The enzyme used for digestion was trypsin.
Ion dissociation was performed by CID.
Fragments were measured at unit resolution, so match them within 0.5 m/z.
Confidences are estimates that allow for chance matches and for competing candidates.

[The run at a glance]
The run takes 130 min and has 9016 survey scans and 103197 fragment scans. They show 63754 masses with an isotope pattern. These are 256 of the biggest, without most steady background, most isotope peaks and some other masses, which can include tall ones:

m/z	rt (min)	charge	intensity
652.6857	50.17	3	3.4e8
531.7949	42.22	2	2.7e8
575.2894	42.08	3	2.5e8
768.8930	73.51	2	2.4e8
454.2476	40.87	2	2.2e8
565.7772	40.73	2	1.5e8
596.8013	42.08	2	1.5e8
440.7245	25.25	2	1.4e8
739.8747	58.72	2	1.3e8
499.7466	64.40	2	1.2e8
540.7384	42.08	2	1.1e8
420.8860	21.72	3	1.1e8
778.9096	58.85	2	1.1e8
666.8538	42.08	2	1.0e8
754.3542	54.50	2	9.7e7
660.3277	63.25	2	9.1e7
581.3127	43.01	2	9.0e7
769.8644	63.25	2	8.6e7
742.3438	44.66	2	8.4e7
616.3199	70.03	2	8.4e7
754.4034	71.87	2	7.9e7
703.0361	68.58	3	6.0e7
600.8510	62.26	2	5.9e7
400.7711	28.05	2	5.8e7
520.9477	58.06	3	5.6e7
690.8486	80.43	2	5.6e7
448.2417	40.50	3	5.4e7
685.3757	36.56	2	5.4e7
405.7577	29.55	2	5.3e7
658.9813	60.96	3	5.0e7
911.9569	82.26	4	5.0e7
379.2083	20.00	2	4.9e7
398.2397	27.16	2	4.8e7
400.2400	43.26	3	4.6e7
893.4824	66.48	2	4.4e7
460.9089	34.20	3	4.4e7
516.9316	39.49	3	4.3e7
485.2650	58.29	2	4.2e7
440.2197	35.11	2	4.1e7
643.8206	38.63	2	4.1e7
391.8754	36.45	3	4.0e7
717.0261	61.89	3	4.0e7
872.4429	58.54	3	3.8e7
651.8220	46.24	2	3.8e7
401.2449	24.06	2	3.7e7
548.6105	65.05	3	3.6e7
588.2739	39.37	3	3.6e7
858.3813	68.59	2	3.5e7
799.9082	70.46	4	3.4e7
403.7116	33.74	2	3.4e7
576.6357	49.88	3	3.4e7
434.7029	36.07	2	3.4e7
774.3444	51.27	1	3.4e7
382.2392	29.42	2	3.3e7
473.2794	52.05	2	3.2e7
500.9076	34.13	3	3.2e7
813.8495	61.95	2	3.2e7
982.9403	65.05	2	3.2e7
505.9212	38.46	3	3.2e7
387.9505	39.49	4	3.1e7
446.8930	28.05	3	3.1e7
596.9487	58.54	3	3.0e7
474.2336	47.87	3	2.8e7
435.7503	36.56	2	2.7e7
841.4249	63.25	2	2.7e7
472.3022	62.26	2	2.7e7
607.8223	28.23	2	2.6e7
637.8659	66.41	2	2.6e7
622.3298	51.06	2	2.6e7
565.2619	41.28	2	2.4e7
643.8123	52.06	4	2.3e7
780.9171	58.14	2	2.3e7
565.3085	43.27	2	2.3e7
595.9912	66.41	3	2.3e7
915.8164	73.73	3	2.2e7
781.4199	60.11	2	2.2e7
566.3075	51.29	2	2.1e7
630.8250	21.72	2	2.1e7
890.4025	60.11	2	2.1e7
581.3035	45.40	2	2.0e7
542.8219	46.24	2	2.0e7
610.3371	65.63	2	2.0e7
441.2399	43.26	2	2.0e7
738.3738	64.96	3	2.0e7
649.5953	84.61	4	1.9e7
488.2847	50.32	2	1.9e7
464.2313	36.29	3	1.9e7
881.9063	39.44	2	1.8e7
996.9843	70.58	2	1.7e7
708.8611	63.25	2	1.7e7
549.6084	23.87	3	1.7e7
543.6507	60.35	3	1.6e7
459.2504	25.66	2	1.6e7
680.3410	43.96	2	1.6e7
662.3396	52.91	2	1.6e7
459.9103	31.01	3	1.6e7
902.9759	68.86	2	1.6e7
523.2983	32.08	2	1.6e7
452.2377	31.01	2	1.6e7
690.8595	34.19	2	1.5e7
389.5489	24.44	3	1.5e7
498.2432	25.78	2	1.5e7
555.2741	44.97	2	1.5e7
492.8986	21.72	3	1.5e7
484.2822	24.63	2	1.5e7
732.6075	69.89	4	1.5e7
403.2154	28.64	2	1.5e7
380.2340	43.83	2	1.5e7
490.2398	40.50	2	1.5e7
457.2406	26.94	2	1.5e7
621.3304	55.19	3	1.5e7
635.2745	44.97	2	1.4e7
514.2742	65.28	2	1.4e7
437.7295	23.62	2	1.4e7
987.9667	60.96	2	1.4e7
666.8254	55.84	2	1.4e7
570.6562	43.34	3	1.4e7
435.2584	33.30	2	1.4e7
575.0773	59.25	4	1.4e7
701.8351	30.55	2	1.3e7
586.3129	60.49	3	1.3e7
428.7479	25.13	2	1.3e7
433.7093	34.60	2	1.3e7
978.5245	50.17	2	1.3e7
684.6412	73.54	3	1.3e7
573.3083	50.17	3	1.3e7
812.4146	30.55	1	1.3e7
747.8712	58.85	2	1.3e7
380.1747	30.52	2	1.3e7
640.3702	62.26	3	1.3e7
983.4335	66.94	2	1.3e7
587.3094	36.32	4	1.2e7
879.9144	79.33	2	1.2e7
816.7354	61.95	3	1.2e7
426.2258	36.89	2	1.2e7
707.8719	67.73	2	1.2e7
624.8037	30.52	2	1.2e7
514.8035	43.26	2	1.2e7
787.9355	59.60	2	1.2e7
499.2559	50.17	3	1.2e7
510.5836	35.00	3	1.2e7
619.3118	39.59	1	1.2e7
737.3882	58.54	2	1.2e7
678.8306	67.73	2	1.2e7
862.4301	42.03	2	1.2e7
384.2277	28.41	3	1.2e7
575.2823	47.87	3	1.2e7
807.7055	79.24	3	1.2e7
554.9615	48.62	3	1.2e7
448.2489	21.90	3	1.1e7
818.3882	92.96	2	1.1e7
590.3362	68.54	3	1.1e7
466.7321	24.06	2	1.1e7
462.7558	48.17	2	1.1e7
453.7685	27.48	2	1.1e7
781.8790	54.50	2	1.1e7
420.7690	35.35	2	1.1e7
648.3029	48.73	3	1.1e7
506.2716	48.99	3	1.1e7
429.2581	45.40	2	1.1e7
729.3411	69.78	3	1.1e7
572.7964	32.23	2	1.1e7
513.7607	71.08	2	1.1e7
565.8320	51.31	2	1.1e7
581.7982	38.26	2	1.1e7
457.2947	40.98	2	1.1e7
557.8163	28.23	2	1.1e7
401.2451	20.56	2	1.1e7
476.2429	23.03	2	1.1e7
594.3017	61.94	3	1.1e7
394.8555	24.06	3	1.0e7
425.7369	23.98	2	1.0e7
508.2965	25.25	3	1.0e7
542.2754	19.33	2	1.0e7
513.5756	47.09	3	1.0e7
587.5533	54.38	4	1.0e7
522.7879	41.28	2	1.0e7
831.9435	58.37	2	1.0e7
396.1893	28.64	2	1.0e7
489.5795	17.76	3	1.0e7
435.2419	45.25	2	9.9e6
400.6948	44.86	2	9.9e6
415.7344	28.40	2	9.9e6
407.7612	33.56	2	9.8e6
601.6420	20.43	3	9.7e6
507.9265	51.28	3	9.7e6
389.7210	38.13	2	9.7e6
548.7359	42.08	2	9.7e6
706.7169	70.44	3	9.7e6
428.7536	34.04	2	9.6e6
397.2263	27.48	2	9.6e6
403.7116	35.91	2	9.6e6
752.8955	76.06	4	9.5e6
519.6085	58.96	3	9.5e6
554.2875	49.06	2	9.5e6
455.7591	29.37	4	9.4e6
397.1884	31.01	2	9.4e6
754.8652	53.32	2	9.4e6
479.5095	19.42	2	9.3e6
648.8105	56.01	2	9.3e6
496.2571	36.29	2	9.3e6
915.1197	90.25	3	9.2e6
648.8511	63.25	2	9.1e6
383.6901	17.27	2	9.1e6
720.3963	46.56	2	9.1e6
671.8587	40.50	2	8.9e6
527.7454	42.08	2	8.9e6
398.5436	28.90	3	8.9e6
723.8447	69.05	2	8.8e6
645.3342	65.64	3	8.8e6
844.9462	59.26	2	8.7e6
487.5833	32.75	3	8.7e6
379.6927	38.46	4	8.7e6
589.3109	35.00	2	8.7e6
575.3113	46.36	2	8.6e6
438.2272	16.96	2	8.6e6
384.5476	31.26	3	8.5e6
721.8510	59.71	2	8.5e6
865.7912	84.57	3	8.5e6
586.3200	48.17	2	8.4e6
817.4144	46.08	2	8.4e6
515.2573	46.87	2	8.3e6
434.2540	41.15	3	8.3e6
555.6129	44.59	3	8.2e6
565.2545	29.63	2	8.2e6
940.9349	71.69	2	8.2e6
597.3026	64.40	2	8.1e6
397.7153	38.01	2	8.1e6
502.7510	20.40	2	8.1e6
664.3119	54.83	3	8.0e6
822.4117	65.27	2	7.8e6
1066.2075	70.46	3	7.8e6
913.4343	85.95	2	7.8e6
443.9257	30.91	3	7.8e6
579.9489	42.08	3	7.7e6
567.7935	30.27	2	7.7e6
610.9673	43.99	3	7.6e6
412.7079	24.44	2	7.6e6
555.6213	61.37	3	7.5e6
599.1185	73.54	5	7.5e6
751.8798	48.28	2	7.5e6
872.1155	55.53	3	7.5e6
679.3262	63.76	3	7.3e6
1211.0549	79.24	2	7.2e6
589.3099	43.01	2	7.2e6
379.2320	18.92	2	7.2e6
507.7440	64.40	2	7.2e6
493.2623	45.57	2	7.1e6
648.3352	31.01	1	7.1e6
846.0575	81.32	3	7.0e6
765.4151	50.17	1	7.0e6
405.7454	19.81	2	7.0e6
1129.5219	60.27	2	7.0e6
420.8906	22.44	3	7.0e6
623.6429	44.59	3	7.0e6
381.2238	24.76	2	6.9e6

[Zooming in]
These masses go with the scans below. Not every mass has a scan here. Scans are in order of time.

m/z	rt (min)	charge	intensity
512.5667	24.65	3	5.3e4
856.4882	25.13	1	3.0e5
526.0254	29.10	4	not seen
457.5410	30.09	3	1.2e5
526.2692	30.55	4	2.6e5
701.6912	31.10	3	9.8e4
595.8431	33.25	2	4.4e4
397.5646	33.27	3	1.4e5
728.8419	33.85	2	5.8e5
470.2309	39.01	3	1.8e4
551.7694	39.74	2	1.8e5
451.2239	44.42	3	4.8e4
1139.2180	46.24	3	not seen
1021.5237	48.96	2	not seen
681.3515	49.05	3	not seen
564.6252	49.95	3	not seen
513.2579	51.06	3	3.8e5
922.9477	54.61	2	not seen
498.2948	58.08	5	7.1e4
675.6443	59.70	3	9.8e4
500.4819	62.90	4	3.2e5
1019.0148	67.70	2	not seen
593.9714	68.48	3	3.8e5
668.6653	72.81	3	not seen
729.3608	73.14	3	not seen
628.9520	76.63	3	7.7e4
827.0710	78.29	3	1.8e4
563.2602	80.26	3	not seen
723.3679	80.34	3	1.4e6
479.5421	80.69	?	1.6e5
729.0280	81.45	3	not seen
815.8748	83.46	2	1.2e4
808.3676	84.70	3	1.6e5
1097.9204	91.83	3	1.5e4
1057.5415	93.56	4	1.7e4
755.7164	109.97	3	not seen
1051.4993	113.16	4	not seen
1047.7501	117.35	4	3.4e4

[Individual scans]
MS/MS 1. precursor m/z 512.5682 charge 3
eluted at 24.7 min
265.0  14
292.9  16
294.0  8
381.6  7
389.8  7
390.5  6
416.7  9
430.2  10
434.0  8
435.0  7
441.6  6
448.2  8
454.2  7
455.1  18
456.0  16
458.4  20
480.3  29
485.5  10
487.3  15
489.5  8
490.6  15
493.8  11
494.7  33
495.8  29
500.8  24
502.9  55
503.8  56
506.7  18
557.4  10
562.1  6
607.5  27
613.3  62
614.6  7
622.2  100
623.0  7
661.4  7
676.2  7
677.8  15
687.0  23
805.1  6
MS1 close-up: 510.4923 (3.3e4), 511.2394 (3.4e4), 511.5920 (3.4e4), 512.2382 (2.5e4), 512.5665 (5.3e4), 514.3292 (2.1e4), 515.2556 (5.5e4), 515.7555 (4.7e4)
Proposed peptide: YEETHAELEASQ(deam)K
Estimated probability: 0.85
Annotation: y11^2 = 622.2 | y11-H2O^2 = 613.3 | y12^3 = 458.4 | p-H2O^3 = 506.7 | b2 = 292.9 | b8^2 = 487.3 | a2 = 265.0 | y4 = 434.0 | y6 = 676.2

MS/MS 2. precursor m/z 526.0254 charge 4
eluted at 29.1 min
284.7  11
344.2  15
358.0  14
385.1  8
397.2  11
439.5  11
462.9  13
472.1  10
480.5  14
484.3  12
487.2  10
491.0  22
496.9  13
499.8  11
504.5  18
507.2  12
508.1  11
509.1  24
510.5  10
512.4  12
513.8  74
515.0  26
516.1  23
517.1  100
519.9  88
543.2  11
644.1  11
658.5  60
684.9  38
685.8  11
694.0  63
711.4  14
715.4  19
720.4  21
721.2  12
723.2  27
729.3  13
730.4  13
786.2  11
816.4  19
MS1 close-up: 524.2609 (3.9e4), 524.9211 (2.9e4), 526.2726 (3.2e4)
Proposed peptide: IRDQMAATEQDKTPLQQK
Estimated probability: 0.90
Annotation: y12^2 = 694.0 | y11^2 = 658.5 | b9^2 = 509.1 | b6 = 715.4 | y13^2 = 729.3 | y11^3 = 439.5 | y9^2 = 543.2

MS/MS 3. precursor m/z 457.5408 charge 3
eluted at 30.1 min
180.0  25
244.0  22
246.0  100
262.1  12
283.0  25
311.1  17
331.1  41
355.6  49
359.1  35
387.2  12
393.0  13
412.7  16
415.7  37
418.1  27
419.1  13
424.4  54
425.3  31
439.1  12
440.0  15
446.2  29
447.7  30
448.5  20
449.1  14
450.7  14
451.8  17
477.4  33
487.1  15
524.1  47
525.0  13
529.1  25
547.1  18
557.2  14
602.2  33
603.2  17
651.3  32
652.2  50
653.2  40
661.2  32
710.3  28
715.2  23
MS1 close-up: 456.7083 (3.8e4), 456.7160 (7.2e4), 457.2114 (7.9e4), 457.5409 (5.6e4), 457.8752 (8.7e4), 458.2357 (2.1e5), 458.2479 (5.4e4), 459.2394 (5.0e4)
Proposed peptide: HGESLWNQ(deam)ENR
Estimated probability: 0.40
Close rivals: HGESLWNQEN(deam)R [0.20]
Annotation (best match): y6^2 = 424.4 | b6^2 = 355.6 | b5 or y8^2 = 524.1 | y5^2 = 331.1 | b8^2 = 477.4 | y5 = 661.2 | b6 = 710.3 | y3 = 418.1 | y4-H2O = 529.1 | y4 = 547.1 | p-H2O^3 = 451.8 | b7^2 = 412.7

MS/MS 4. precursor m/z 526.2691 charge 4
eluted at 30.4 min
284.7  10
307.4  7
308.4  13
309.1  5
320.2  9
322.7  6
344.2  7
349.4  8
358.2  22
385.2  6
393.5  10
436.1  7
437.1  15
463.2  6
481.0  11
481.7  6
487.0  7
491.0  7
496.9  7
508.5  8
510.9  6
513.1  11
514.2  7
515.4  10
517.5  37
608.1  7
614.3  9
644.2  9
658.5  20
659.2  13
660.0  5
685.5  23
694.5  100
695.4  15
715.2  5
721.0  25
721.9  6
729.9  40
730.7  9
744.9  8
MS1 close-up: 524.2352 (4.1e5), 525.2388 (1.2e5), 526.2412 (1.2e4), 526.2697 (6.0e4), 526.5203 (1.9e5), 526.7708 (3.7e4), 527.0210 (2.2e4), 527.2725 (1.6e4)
Proposed peptide: IRDQMAATEQDKTPLQQ(deam)K
Estimated probability: 0.50
Close rivals: IRDQMAATEQDKTPLQ(deam)QK [0.35]; IRDQMAATEQ(deam)DKTPLQQK [0.10]
Annotation (best match): y12^2 or b12^2 = 694.5 | y13^2 = 729.9 | y4 = 517.5 | y13-H2O^2 = 721.0 | b12-H2O^2 or y12-H2O^2 = 685.5 | b6^2 or y6^2 = 358.2 | y11^2 = 659.2 | b4 = 513.1 | b5 = 644.2 | y5 = 614.3 | b13^2 = 744.9 | b5^2 = 322.7 | b3 = 385.2

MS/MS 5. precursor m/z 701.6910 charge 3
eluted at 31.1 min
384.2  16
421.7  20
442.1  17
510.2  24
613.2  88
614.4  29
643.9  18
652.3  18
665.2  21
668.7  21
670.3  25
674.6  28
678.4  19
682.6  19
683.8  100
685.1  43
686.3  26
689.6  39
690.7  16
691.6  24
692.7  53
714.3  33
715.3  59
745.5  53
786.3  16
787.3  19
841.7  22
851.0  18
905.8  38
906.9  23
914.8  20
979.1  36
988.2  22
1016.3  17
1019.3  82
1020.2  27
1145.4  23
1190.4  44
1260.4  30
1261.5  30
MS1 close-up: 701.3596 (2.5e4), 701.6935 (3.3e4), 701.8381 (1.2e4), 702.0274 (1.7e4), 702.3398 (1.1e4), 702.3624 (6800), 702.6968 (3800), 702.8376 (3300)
Proposed peptide: IRDQ(deam)MAATEQDKTPLQQK selected as M+1
Estimated probability: 0.35
Annotation: y5 = 613.2 | b13^2 = 745.5 | y6 = 714.3 | b11 = 1260.4 | b10 = 1145.4 | y7^2 = 421.7 | b16^2 = 914.8 | b7 = 787.3

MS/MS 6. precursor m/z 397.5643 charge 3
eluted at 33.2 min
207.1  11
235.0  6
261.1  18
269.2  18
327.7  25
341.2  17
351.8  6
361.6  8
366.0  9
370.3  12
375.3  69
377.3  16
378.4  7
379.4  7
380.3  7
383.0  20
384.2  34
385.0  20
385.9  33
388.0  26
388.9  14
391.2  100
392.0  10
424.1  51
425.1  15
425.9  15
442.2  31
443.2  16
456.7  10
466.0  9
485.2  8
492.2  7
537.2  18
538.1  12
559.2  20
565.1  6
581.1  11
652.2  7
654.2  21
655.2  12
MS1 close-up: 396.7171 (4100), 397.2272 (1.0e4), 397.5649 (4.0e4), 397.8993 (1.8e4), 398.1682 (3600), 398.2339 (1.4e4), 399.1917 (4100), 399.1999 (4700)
Proposed peptide: KVLTPDLYNK
Estimated probability: 0.99
Annotation: y6^2 = 375.3 | y3 = 424.1 | b7^2 = 384.2 | b4 = 442.2 | b6^2 = 327.7 | y4 = 537.2 | y2 = 261.1 | y4^2 = 269.2 | b3 = 341.2 | y7^2 = 425.9 | y3 iso1 = 425.1 | b8-H2O^2 = 456.7 | b8^2 = 466.0 | y5 = 652.2

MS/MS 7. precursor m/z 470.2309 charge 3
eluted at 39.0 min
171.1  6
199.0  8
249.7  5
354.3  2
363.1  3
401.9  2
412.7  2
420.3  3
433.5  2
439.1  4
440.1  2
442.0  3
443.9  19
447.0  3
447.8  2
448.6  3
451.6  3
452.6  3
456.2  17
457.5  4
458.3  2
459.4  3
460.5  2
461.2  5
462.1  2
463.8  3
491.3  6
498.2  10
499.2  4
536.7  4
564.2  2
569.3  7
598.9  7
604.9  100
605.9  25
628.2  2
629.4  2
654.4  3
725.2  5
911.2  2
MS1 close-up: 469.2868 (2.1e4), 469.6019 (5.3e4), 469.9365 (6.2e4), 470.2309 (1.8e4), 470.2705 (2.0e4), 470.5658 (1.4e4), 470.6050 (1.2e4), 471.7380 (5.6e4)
Proposed peptide: LHC(cam)SVAGWPEPR
Estimated probability: 0.90
Annotation: b8^2 or y8^2 = 456.2 | y4 or b4 = 498.2 | b7 = 725.2 | b7^2 = 363.1

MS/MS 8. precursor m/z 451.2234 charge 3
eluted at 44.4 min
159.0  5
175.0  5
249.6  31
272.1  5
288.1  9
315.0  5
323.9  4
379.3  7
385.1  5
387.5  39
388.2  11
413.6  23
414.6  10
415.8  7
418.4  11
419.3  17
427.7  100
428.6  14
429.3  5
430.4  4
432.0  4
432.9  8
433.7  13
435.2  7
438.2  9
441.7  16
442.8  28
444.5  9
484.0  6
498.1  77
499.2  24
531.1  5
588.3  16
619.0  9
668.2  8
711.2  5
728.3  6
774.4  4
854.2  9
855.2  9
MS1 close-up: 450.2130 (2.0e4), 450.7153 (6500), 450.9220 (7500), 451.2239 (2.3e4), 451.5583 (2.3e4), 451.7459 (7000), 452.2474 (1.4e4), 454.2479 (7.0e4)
Proposed peptide: LHCSVAGWPEPR
Estimated probability: 0.65
Annotation: b8^2 = 427.7 | y4 = 498.1 | y4^2 = 249.6 | y4 iso1 = 499.2 | y11^3 = 413.6 | b8 = 854.2 | b7 = 668.2 | y2 = 272.1 | y1 = 175.0 | Imm-W = 159.0

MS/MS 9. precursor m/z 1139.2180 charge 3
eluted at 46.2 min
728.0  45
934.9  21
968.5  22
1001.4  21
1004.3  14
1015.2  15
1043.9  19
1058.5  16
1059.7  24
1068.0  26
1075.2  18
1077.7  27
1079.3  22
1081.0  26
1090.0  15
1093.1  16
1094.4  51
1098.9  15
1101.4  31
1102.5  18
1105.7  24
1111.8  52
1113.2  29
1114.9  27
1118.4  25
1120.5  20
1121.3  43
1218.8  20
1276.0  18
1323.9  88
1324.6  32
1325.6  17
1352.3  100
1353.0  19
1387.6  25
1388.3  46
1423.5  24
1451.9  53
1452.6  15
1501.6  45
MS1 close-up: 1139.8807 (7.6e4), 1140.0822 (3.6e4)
Proposed peptide: GNDGAVGAAGPP(ox)GPTGPTGPP(ox)GFP(ox)GAVGAKGEAGP(ox)QGAR
Estimated probability: 0.25
Close rivals: GNDGAVGAAGPPGPTGP(ox)TGPP(ox)GFP(ox)GAVGAKGEAGP(ox)QGAR [0.05]
Annotation (best match): y30^2 = 1352.3 | y29^2 = 1323.9 | y33^2 = 1451.9 | y34^2 = 1501.6 | y24^3 or y16^2 = 728.0 | y31^2 = 1387.6 | y32^2 = 1423.5 | y10-H2O or y33^3 = 968.5 | y20^2 = 934.9 | y34^3 = 1001.4 | y38^3 = 1120.5 | y27^2 = 1218.8 | y36^3 = 1043.9 | b26-H2O^2 = 1093.1

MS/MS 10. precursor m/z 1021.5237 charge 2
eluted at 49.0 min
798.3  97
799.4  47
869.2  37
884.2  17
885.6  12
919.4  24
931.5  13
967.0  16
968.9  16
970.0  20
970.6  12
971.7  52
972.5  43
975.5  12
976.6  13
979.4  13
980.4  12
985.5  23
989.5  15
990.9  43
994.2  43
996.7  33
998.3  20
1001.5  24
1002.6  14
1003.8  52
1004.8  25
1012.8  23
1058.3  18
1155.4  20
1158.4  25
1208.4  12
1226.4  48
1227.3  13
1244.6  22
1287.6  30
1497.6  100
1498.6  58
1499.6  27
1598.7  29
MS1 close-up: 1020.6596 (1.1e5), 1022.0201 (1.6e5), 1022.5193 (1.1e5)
Proposed peptide: AAATETPIETSTAPSLEGAPK
Estimated probability: 0.90
Annotation: y15 = 1497.6 | y8 = 798.3 | y15 iso1 = 1498.6 | y8 iso1 = 799.4 | y9 = 869.2 | y13 = 1287.6 | y16 = 1598.7 | y12 = 1158.4 | b10 = 985.5 | b13 = 1244.6 | b12-H2O = 1155.4 | b9 = 884.2

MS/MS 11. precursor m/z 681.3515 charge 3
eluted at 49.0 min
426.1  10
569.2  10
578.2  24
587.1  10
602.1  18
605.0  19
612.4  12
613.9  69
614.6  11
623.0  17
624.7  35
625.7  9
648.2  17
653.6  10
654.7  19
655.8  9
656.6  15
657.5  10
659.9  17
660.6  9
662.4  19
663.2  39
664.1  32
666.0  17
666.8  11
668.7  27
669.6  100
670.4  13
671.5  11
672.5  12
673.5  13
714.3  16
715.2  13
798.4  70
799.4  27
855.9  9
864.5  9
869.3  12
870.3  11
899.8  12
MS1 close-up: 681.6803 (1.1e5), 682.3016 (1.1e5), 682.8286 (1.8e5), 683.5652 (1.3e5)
Proposed peptide: AAATETPIETSTAPSLEGAPK
Estimated probability: 0.60
Annotation: y8 = 798.4 | b13-H2O^2 = 613.9 | y8 iso1 = 799.4 | b13^2 = 623.0 | b19^2 = 899.8 | y9 = 869.3 | y17^2 or b18^2 = 864.5

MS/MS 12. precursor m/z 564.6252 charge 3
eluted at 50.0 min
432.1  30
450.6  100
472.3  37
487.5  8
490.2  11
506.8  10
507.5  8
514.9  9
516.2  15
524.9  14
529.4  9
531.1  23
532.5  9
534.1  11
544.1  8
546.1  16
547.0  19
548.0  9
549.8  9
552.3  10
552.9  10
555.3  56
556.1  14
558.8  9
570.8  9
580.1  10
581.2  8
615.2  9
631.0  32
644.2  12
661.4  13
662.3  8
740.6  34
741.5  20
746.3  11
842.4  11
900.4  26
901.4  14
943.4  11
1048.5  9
Proposed peptide: ISVAYQQEELVQER
Estimated probability: 0.99
Annotation: b11^2 = 631.0 | y3 = 432.1 | y4 = 531.1 | b9^2 = 524.9 | y10^2 = 661.4 | y5 = 644.2 | y12^2 = 746.3 | b5 = 534.1 | y9^2 = 580.1 | b9 = 1048.5 | p-H2O^3 = 558.8 | y8-NH3^2 = 507.5

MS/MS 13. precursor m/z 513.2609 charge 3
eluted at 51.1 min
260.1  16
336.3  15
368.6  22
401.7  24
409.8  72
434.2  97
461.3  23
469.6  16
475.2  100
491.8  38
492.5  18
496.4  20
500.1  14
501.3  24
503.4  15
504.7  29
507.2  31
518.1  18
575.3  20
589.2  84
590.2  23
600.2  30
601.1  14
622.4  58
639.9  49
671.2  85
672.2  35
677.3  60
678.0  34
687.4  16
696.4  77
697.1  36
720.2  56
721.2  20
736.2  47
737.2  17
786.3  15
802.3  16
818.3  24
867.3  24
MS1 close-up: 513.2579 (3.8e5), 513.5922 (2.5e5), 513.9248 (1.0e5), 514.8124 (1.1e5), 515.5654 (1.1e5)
Proposed peptide: KAITDAAMM(ox)AEELK
Estimated probability: 0.70
Close rivals: KAITDAAM(ox)MAEELK [0.30]
Annotation (best match): b9^2 = 475.2 | y7^2 = 434.2 | b7 = 671.2 | y5 = 589.2 | b13^2 = 696.4 | b12^2 = 639.9 | y6 = 736.2 | b7 iso1 = 672.2 | p-H2O^3 = 507.2 | b6 = 600.2 | y7 = 867.3 | b8^2 = 401.7 | y5 iso1 = 590.2 | y6^2 = 368.6 | b11^2 = 575.3 | y4 = 518.1 | y6 iso1 = 737.2 | y2 = 260.1 | b8 = 802.3 | y8^2 = 469.6 | b7^2 = 336.3 | b6 iso1 = 601.1 | y4-H2O = 500.1

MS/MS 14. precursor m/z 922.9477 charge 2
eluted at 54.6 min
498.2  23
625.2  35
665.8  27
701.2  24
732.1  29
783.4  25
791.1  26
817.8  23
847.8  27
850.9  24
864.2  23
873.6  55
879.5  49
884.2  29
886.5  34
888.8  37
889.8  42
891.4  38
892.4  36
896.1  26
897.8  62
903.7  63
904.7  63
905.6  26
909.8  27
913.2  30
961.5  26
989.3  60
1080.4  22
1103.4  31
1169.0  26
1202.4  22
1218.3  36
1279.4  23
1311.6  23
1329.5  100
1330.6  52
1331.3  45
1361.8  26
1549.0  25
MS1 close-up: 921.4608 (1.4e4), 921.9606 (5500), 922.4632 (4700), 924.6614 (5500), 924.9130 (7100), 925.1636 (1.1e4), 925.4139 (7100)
Proposed peptide: SEGLEPEAAGTAESEVLR
Estimated probability: 0.90
Annotation: y13 = 1329.5 | y13 iso1 = 1330.6 | y17^2 = 879.5 | y11 = 1103.4 | b9 = 884.2 | y6 = 732.1 | y9 = 961.5 | y13-H2O or b14-H2O = 1311.6 | b5-H2O or y4-H2O = 498.2

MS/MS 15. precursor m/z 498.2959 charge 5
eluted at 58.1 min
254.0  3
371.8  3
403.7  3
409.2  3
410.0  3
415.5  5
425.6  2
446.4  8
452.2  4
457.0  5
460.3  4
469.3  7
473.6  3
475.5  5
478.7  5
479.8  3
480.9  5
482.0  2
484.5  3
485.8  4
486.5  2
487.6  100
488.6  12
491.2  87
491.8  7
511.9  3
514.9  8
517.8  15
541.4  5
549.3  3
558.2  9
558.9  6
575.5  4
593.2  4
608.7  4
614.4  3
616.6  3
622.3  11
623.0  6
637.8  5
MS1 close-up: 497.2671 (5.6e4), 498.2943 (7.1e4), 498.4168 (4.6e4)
Proposed peptide: RPIPISTTAPPIQSPLPVIPHQK
Estimated probability: 0.80
Close rivals: RPIPISTTAPPVQTPLPVIPHQK [0.15]
Annotation (best match): y4-H2O = 491.2 | b10^2 or y14^3 = 517.8 | y5 = 622.3 | b11-NH3^2 or y10^2 = 558.2 | y9^2 = 514.9

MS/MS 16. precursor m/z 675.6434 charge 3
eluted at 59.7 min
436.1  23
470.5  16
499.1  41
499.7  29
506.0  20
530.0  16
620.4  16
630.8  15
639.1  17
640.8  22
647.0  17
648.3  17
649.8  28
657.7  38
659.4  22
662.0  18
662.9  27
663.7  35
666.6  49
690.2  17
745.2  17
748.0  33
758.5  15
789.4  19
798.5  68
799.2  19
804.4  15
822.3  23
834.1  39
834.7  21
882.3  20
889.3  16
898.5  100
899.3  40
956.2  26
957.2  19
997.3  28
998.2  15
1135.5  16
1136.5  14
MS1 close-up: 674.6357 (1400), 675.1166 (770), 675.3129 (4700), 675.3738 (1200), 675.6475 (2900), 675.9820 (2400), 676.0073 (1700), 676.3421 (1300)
Proposed peptide: LDEATDSFFQNPEAFHR selected as M+1
Estimated probability: 0.90
Annotation: y15^2 = 898.5 | y13^2 = 798.5 | y12^3 = 499.1 | y14^2 = 834.1 | y12^2 or b13^2 = 748.0 | y8^2 = 499.7 | y16^2 = 956.2 | y5 = 659.4 | y10^2 = 647.0 | b5 or y4 = 530.0

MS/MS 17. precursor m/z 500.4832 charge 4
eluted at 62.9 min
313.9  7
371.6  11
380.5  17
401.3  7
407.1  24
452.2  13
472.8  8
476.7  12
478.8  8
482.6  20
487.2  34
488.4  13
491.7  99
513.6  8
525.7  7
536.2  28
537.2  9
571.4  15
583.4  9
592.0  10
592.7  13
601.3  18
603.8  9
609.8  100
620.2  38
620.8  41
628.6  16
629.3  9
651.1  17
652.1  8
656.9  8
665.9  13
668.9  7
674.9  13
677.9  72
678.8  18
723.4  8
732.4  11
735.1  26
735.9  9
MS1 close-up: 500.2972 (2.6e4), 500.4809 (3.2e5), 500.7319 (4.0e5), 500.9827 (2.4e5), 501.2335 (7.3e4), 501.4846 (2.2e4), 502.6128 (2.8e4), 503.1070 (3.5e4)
Proposed peptide: DGDKNN(deam)DGRIDFDEFLK
Estimated probability: 0.50
Close rivals: DGDKN(deam)NDGRIDFDEFLK [0.40]
Annotation (best match): y15^3 = 609.8 | y11^2 = 677.9 | y10^2 = 620.8 | b9^2 = 487.2 | y4 = 536.2 | y12^2 = 735.1 | y3 = 407.1 | b11^2 = 601.3 | y5 = 651.1 | b7^2 = 380.5 | b12-H2O^2 = 665.9 | b12^2 = 674.9 | b13^2 = 732.4 | y9^2 = 592.0 | y4 iso1 = 537.2 | y5 iso1 = 652.1 | y8^2 = 513.6 | y11-H2O^2 = 668.9

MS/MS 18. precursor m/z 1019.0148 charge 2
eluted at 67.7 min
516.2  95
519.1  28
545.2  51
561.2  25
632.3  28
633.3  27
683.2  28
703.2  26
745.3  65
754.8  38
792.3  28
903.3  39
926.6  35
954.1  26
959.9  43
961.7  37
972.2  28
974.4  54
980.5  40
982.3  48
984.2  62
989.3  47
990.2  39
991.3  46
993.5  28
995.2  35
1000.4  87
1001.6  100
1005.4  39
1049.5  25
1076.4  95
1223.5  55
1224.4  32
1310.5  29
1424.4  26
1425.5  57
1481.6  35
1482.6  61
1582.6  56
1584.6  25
Proposed peptide: IIDITGGGSFSSEEVQELR
Estimated probability: 0.90
Annotation: y9 = 1076.4 | y15 = 1582.6 | y10 = 1223.5 | y4 = 545.2 | y8 = 989.3 | y14 = 1481.6 | y10 iso1 = 1224.4 | y11 = 1310.5 | y15^2 = 792.3 | y8-NH3 = 972.2 | y13 = 1424.4

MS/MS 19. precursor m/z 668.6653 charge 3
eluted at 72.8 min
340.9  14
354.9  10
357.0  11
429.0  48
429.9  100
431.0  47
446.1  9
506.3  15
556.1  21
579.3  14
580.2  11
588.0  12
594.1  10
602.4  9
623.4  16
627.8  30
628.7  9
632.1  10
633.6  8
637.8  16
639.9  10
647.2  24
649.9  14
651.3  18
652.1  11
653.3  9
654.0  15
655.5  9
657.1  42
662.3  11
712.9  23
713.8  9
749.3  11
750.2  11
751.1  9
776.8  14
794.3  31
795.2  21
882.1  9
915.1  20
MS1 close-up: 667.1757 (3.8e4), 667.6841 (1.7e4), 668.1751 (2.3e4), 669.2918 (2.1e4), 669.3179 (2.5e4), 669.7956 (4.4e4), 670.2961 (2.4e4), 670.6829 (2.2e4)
Proposed peptide: unknown

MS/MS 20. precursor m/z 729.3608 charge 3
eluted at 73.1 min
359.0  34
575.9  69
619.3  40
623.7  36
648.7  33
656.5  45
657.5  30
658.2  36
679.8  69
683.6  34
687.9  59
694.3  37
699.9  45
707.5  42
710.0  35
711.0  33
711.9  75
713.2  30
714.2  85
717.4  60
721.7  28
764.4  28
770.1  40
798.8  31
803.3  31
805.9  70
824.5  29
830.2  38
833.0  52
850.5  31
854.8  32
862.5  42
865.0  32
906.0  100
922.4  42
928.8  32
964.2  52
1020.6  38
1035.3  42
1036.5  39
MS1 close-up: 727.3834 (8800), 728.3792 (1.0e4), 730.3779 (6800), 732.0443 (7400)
Proposed peptide: no peptide assigned

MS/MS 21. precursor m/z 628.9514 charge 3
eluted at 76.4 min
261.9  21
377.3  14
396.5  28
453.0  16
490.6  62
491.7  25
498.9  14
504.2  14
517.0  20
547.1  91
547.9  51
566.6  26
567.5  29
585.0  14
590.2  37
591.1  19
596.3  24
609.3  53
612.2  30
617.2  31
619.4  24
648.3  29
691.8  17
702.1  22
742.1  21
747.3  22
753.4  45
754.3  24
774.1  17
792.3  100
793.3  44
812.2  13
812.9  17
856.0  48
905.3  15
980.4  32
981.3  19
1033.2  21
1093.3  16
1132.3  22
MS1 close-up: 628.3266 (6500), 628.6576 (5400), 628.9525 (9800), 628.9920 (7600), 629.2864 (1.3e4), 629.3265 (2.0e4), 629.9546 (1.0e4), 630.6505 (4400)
Proposed peptide: AC(cam)TNGSGSLGSTTPASSGTAT
Estimated probability: 0.35
Close rivals: EC(cam)YLEGDQTSLYHAAK [0.05]
Annotation (best match): y9 = 792.3 | b12^2 = 547.1 | y9 iso1 = 793.3 | y11 = 980.4 | b7 = 648.3 | y11 iso1 = 981.3 | b12 = 1093.3 | b10^2 = 453.0 | b10 = 905.3 | b5 = 504.2

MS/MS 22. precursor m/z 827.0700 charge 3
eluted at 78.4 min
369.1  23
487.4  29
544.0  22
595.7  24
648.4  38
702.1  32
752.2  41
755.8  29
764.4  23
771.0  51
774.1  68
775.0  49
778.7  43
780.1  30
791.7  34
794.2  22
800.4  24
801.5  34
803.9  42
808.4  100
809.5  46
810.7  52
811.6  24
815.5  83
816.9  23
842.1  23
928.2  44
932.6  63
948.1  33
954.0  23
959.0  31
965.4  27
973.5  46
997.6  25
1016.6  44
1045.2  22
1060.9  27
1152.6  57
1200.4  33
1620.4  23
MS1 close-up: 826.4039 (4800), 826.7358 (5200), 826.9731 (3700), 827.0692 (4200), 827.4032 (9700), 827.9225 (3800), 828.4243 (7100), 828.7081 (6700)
Proposed peptide: no reliable match

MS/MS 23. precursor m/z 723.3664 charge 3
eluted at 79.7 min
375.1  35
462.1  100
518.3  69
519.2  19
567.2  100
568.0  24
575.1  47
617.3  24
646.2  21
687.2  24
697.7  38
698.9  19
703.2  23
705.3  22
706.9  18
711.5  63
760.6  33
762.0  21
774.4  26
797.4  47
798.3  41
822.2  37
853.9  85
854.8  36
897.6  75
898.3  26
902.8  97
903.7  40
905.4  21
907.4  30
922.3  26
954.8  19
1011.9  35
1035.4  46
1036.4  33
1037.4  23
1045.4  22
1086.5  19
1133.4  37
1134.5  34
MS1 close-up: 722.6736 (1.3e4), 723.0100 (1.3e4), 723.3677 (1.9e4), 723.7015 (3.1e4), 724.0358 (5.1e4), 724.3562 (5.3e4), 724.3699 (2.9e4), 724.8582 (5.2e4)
Proposed peptide: KIEFEQFLPMMQAISNNK
Estimated probability: 0.99
Annotation: y4 = 462.1 | y10^2 or b9^2 = 567.2 | b14^2 = 853.9 | b15^2 = 897.6 | b4 or b8^2 = 518.3 | b13^2 = 797.4 | y5 = 575.1 | b8 = 1035.4 | b11^2 or y12^2 = 697.7 | y10 = 1133.4 | y3 = 375.1 | b7 = 922.3 | y7 = 774.4 | y8 = 905.4 | y6 = 646.2 | b12^2 = 762.0 | b16^2 or y16-H2O^2 = 954.8

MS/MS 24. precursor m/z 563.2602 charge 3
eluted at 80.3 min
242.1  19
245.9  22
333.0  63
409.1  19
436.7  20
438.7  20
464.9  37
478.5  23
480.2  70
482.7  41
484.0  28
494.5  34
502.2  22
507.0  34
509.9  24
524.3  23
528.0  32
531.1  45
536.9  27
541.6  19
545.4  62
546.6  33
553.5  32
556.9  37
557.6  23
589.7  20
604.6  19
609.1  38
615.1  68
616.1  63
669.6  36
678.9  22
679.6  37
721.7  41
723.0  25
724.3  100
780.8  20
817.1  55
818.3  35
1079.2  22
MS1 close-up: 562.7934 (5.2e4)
Proposed peptide: IC(cam)DLLSDFDEFSAR
Estimated probability: 0.99
Annotation: y6 = 724.3 | y4 = 480.2 | b5 = 615.1 | y3 = 333.0 | b7 = 817.1 | b9-H2O^2 = 531.1 | b12^2 = 721.7 | b8^2 = 482.7 | y5 = 609.1 | b7 iso1 = 818.3 | b4-H2O = 484.0 | y9^2 = 536.9 | y2 = 245.9 | b4 = 502.2 | b9 = 1079.2 | b7^2 = 409.1 | b10^2 = 604.6

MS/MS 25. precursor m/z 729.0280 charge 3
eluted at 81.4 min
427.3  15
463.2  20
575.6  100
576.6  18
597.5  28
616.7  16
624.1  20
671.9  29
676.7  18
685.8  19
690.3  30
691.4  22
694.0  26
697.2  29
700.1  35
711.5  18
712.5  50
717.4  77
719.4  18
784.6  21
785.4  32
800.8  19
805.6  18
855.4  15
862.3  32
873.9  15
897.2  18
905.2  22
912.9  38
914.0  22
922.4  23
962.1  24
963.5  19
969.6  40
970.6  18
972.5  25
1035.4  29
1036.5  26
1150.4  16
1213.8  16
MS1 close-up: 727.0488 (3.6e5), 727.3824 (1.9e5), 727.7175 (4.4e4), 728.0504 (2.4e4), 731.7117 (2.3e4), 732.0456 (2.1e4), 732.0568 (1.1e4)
Proposed peptide: KIEFEQFLPMM(ox)QAISNN(deam)K
Estimated probability: 0.25
Close rivals: KIEFEQFLPMM(ox)QAISN(deam)NK [0.25]; KIEFEQFLPM(ox)MQAISNN(deam)K [0.15]
Annotation (best match): y10^2 = 575.6 | b14^2 = 862.3 | b8 or y9-H2O = 1035.4 | y16^2 = 972.5 | y8 or b7 = 922.4 | y4 = 463.2 | y16-H2O^2 = 963.5 | b13^2 = 805.6 | y10 = 1150.4

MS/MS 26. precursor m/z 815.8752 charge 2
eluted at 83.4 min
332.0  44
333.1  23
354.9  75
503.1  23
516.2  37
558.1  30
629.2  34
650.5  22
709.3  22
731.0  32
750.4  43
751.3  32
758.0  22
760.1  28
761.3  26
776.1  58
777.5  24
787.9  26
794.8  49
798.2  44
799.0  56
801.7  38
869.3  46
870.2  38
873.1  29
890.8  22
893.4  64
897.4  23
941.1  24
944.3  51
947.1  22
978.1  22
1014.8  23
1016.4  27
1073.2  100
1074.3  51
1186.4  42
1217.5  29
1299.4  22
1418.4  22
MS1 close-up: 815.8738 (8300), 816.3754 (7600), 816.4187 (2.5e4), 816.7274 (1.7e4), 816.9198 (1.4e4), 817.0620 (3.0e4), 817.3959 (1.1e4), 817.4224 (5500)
Proposed peptide: ICDLLSDFDEFSAR
Estimated probability: 0.45
Annotation: y9 = 1073.2 | y9 iso1 = 1074.3 | b3 = 332.0 | y10 = 1186.4 | b5 = 558.1 | b7 = 760.1 | y3 = 333.1 | y11 = 1299.4 | y11^2 = 650.5

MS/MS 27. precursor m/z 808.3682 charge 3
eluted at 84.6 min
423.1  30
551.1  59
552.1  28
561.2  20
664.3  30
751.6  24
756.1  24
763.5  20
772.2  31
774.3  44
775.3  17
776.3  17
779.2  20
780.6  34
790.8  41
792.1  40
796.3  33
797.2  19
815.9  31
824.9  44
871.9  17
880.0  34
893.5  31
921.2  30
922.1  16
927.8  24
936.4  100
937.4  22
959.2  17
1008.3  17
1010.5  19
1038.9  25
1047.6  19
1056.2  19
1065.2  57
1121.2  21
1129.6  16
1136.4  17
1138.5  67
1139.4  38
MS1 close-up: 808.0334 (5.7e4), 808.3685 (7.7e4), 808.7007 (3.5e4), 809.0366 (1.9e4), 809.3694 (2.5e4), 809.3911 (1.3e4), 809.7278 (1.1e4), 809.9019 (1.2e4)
Proposed peptide: AGAEGSSN(deam)VFSMFDQTQIQEFK selected as M+1
Estimated probability: 0.70
Annotation: b18^2 = 936.4 | b21^2 = 1138.5 | y4 = 551.1 | b20^2 = 1065.2 | b9 = 774.3 | y13^2 = 824.9 | b17^2 = 880.0 | b16^2 = 815.9 | y7 = 893.5 | y5 = 664.3 | y3 = 423.1 | b10 = 921.2 | y4 iso1 = 552.1 | y18-NH3^2 or y18-H2O^2 = 1038.9 | y12^2 = 751.6 | b12-H2O^2 = 561.2 | y18^2 = 1047.6 | y9 = 1136.4 | b11 = 1008.3 | b10 iso1 = 922.1 | b21-H2O^2 = 1129.6

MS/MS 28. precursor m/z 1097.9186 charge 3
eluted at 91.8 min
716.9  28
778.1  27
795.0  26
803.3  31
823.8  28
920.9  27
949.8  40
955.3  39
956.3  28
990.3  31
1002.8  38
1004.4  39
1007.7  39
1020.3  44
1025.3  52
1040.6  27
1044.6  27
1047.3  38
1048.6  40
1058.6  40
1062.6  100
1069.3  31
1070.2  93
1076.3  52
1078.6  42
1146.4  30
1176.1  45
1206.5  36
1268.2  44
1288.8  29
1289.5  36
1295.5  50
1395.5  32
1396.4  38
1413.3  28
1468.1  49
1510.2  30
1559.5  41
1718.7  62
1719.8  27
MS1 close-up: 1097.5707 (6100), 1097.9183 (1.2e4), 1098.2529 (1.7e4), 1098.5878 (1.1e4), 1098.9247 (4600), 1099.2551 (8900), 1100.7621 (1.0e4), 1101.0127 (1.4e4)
Proposed peptide: VAEEVADGGVGGILQPLIPLESGSSLTQTLNAR
Estimated probability: 0.60
Annotation: b27^2 = 1295.5 | b32^2 = 1559.5 | y26^2 = 1289.5 | y7 or b17^2 = 803.3

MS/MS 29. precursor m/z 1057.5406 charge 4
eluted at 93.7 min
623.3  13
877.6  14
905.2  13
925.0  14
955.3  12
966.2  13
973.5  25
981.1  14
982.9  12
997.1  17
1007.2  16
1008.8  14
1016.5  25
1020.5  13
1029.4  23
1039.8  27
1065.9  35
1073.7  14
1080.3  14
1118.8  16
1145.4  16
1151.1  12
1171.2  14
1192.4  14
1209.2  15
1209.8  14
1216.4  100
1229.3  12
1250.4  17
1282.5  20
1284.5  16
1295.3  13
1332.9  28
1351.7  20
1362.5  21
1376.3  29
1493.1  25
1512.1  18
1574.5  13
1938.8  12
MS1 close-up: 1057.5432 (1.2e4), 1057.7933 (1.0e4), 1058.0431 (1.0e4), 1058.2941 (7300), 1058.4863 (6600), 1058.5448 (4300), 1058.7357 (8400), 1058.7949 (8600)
Proposed peptide: KYSVWIGGSILASLSTFQQMWITKQEYDEAGPSIVHR selected as M+1
Estimated probability: 0.75
Annotation: y23^2 = 1376.3 | y22^2 = 1332.9 | b36^3 = 1351.7 | y21^2 = 1282.5 | y26^2 = 1512.1 | y33^3 = 1250.4 | b10-H2O = 1073.7 | b21^2 = 1192.4

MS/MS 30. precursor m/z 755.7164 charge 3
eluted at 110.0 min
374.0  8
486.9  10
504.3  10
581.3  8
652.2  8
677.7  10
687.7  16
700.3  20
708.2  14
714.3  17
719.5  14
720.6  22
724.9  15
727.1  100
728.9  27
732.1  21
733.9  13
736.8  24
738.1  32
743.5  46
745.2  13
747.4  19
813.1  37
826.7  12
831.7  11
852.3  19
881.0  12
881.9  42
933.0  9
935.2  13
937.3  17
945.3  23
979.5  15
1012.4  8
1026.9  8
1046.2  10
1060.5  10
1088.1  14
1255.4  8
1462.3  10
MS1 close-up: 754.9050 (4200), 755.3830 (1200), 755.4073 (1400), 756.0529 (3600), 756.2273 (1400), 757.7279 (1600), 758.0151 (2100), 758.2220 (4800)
Proposed peptide: none found

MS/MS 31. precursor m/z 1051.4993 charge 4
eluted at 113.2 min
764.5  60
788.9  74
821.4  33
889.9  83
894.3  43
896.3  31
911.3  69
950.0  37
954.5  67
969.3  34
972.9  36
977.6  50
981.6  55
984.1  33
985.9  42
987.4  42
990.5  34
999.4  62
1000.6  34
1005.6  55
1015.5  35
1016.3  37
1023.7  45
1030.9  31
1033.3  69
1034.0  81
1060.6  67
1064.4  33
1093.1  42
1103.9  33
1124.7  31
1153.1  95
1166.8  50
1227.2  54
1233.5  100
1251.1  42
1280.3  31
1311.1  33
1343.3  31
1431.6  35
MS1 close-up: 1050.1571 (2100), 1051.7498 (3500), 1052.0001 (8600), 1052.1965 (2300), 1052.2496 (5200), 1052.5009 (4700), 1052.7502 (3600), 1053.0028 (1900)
Proposed peptide: MLGQTPTKEELDAIIEEVDEDGSGTIDFEEFLVM(ox)MVR
Estimated probability: 0.50
Close rivals: MLGQTPTKEELDAIIEEVDEDGSGTIDFEEFLVMM(ox)VR [0.40]
Annotation (best match): y20^2 = 1153.1 | y7 = 911.3 | b18^2 = 999.4 | y6 or b14^2 = 764.5 | b23^2 = 1251.1 | b17^2 = 950.0 | y11 = 1431.6 | y19^2 = 1103.9

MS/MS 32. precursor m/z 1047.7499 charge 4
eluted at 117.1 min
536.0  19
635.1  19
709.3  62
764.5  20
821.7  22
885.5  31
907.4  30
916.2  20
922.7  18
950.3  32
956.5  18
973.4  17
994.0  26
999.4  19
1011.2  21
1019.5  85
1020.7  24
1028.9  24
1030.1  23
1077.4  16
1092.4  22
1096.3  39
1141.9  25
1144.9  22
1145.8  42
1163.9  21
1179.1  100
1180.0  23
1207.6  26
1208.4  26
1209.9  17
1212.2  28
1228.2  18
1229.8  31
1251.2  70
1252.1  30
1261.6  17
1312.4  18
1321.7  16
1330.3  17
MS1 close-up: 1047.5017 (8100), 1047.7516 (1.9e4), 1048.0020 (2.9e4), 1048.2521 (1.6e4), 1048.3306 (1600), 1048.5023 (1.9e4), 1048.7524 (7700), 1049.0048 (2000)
Proposed peptide: MLGQTPTKEELDAIIEEVDEDGSGTIDFEEFLVMMVR selected as M+1
Estimated probability: 0.70
Annotation: b21^2 = 1179.1 | b23^2 = 1251.2 | b17^2 = 950.3 | b16^2 = 885.5 | b22^2 = 1207.6 | y20^2 = 1144.9 | y16^2 = 916.2 | b14^2 = 764.5 | y5 = 635.1 | b18^2 = 999.4 | y4 = 536.0 | b25^2 = 1330.3 | y21^2 = 1209.9

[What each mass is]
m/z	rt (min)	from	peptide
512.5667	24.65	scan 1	YEETHAELEASQ(deam)K
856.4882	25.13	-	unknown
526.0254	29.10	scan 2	IRDQMAATEQDKTPLQQK
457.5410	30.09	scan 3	HGESLWNQ(deam)ENR (only a guess)
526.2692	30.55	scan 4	IRDQMAATEQDKTPLQQ(deam)K (site uncertain)
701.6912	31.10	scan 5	IRDQ(deam)MAATEQDKTPLQQK selected as M+1 (only a guess)
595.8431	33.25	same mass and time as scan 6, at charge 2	KVLTPDLYNK
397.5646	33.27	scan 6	KVLTPDLYNK
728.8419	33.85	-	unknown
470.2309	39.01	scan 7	LHC(cam)SVAGWPEPR
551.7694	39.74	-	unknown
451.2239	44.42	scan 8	LHCSVAGWPEPR (uncertain)
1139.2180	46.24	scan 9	GNDGAVGAAGPP(ox)GPTGPTGPP(ox)GFP(ox)GAVGAKGEAGP(ox)QGAR (only a guess)
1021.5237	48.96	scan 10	AAATETPIETSTAPSLEGAPK
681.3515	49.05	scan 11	AAATETPIETSTAPSLEGAPK (uncertain)
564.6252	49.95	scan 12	ISVAYQQEELVQER
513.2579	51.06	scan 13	KAITDAAMM(ox)AEELK (site uncertain)
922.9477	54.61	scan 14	SEGLEPEAAGTAESEVLR
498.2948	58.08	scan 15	RPIPISTTAPPIQSPLPVIPHQK (uncertain)
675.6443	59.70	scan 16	LDEATDSFFQNPEAFHR selected as M+1
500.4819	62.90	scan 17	DGDKNN(deam)DGRIDFDEFLK (site uncertain)
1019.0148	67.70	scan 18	IIDITGGGSFSSEEVQELR
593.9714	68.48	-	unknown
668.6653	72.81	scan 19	unknown
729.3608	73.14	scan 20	unknown
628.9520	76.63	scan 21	AC(cam)TNGSGSLGSTTPASSGTAT (only a guess)
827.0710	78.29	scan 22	unknown
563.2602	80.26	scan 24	IC(cam)DLLSDFDEFSAR
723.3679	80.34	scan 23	KIEFEQFLPMMQAISNNK
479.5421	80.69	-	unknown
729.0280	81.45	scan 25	KIEFEQFLPMM(ox)QAISNN(deam)K (only a guess)
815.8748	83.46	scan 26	ICDLLSDFDEFSAR (only a guess)
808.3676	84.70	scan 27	AGAEGSSN(deam)VFSMFDQTQIQEFK selected as M+1 (uncertain)
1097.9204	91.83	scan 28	VAEEVADGGVGGILQPLIPLESGSSLTQTLNAR (uncertain)
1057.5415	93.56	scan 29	KYSVWIGGSILASLSTFQQMWITKQEYDEAGPSIVHR selected as M+1 (uncertain)
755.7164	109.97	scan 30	unknown
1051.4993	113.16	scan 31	MLGQTPTKEELDAIIEEVDEDGSGTIDFEEFLVM(ox)MVR (site uncertain)
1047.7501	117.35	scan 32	MLGQTPTKEELDAIIEEVDEDGSGTIDFEEFLVMMVR selected as M+1 (uncertain)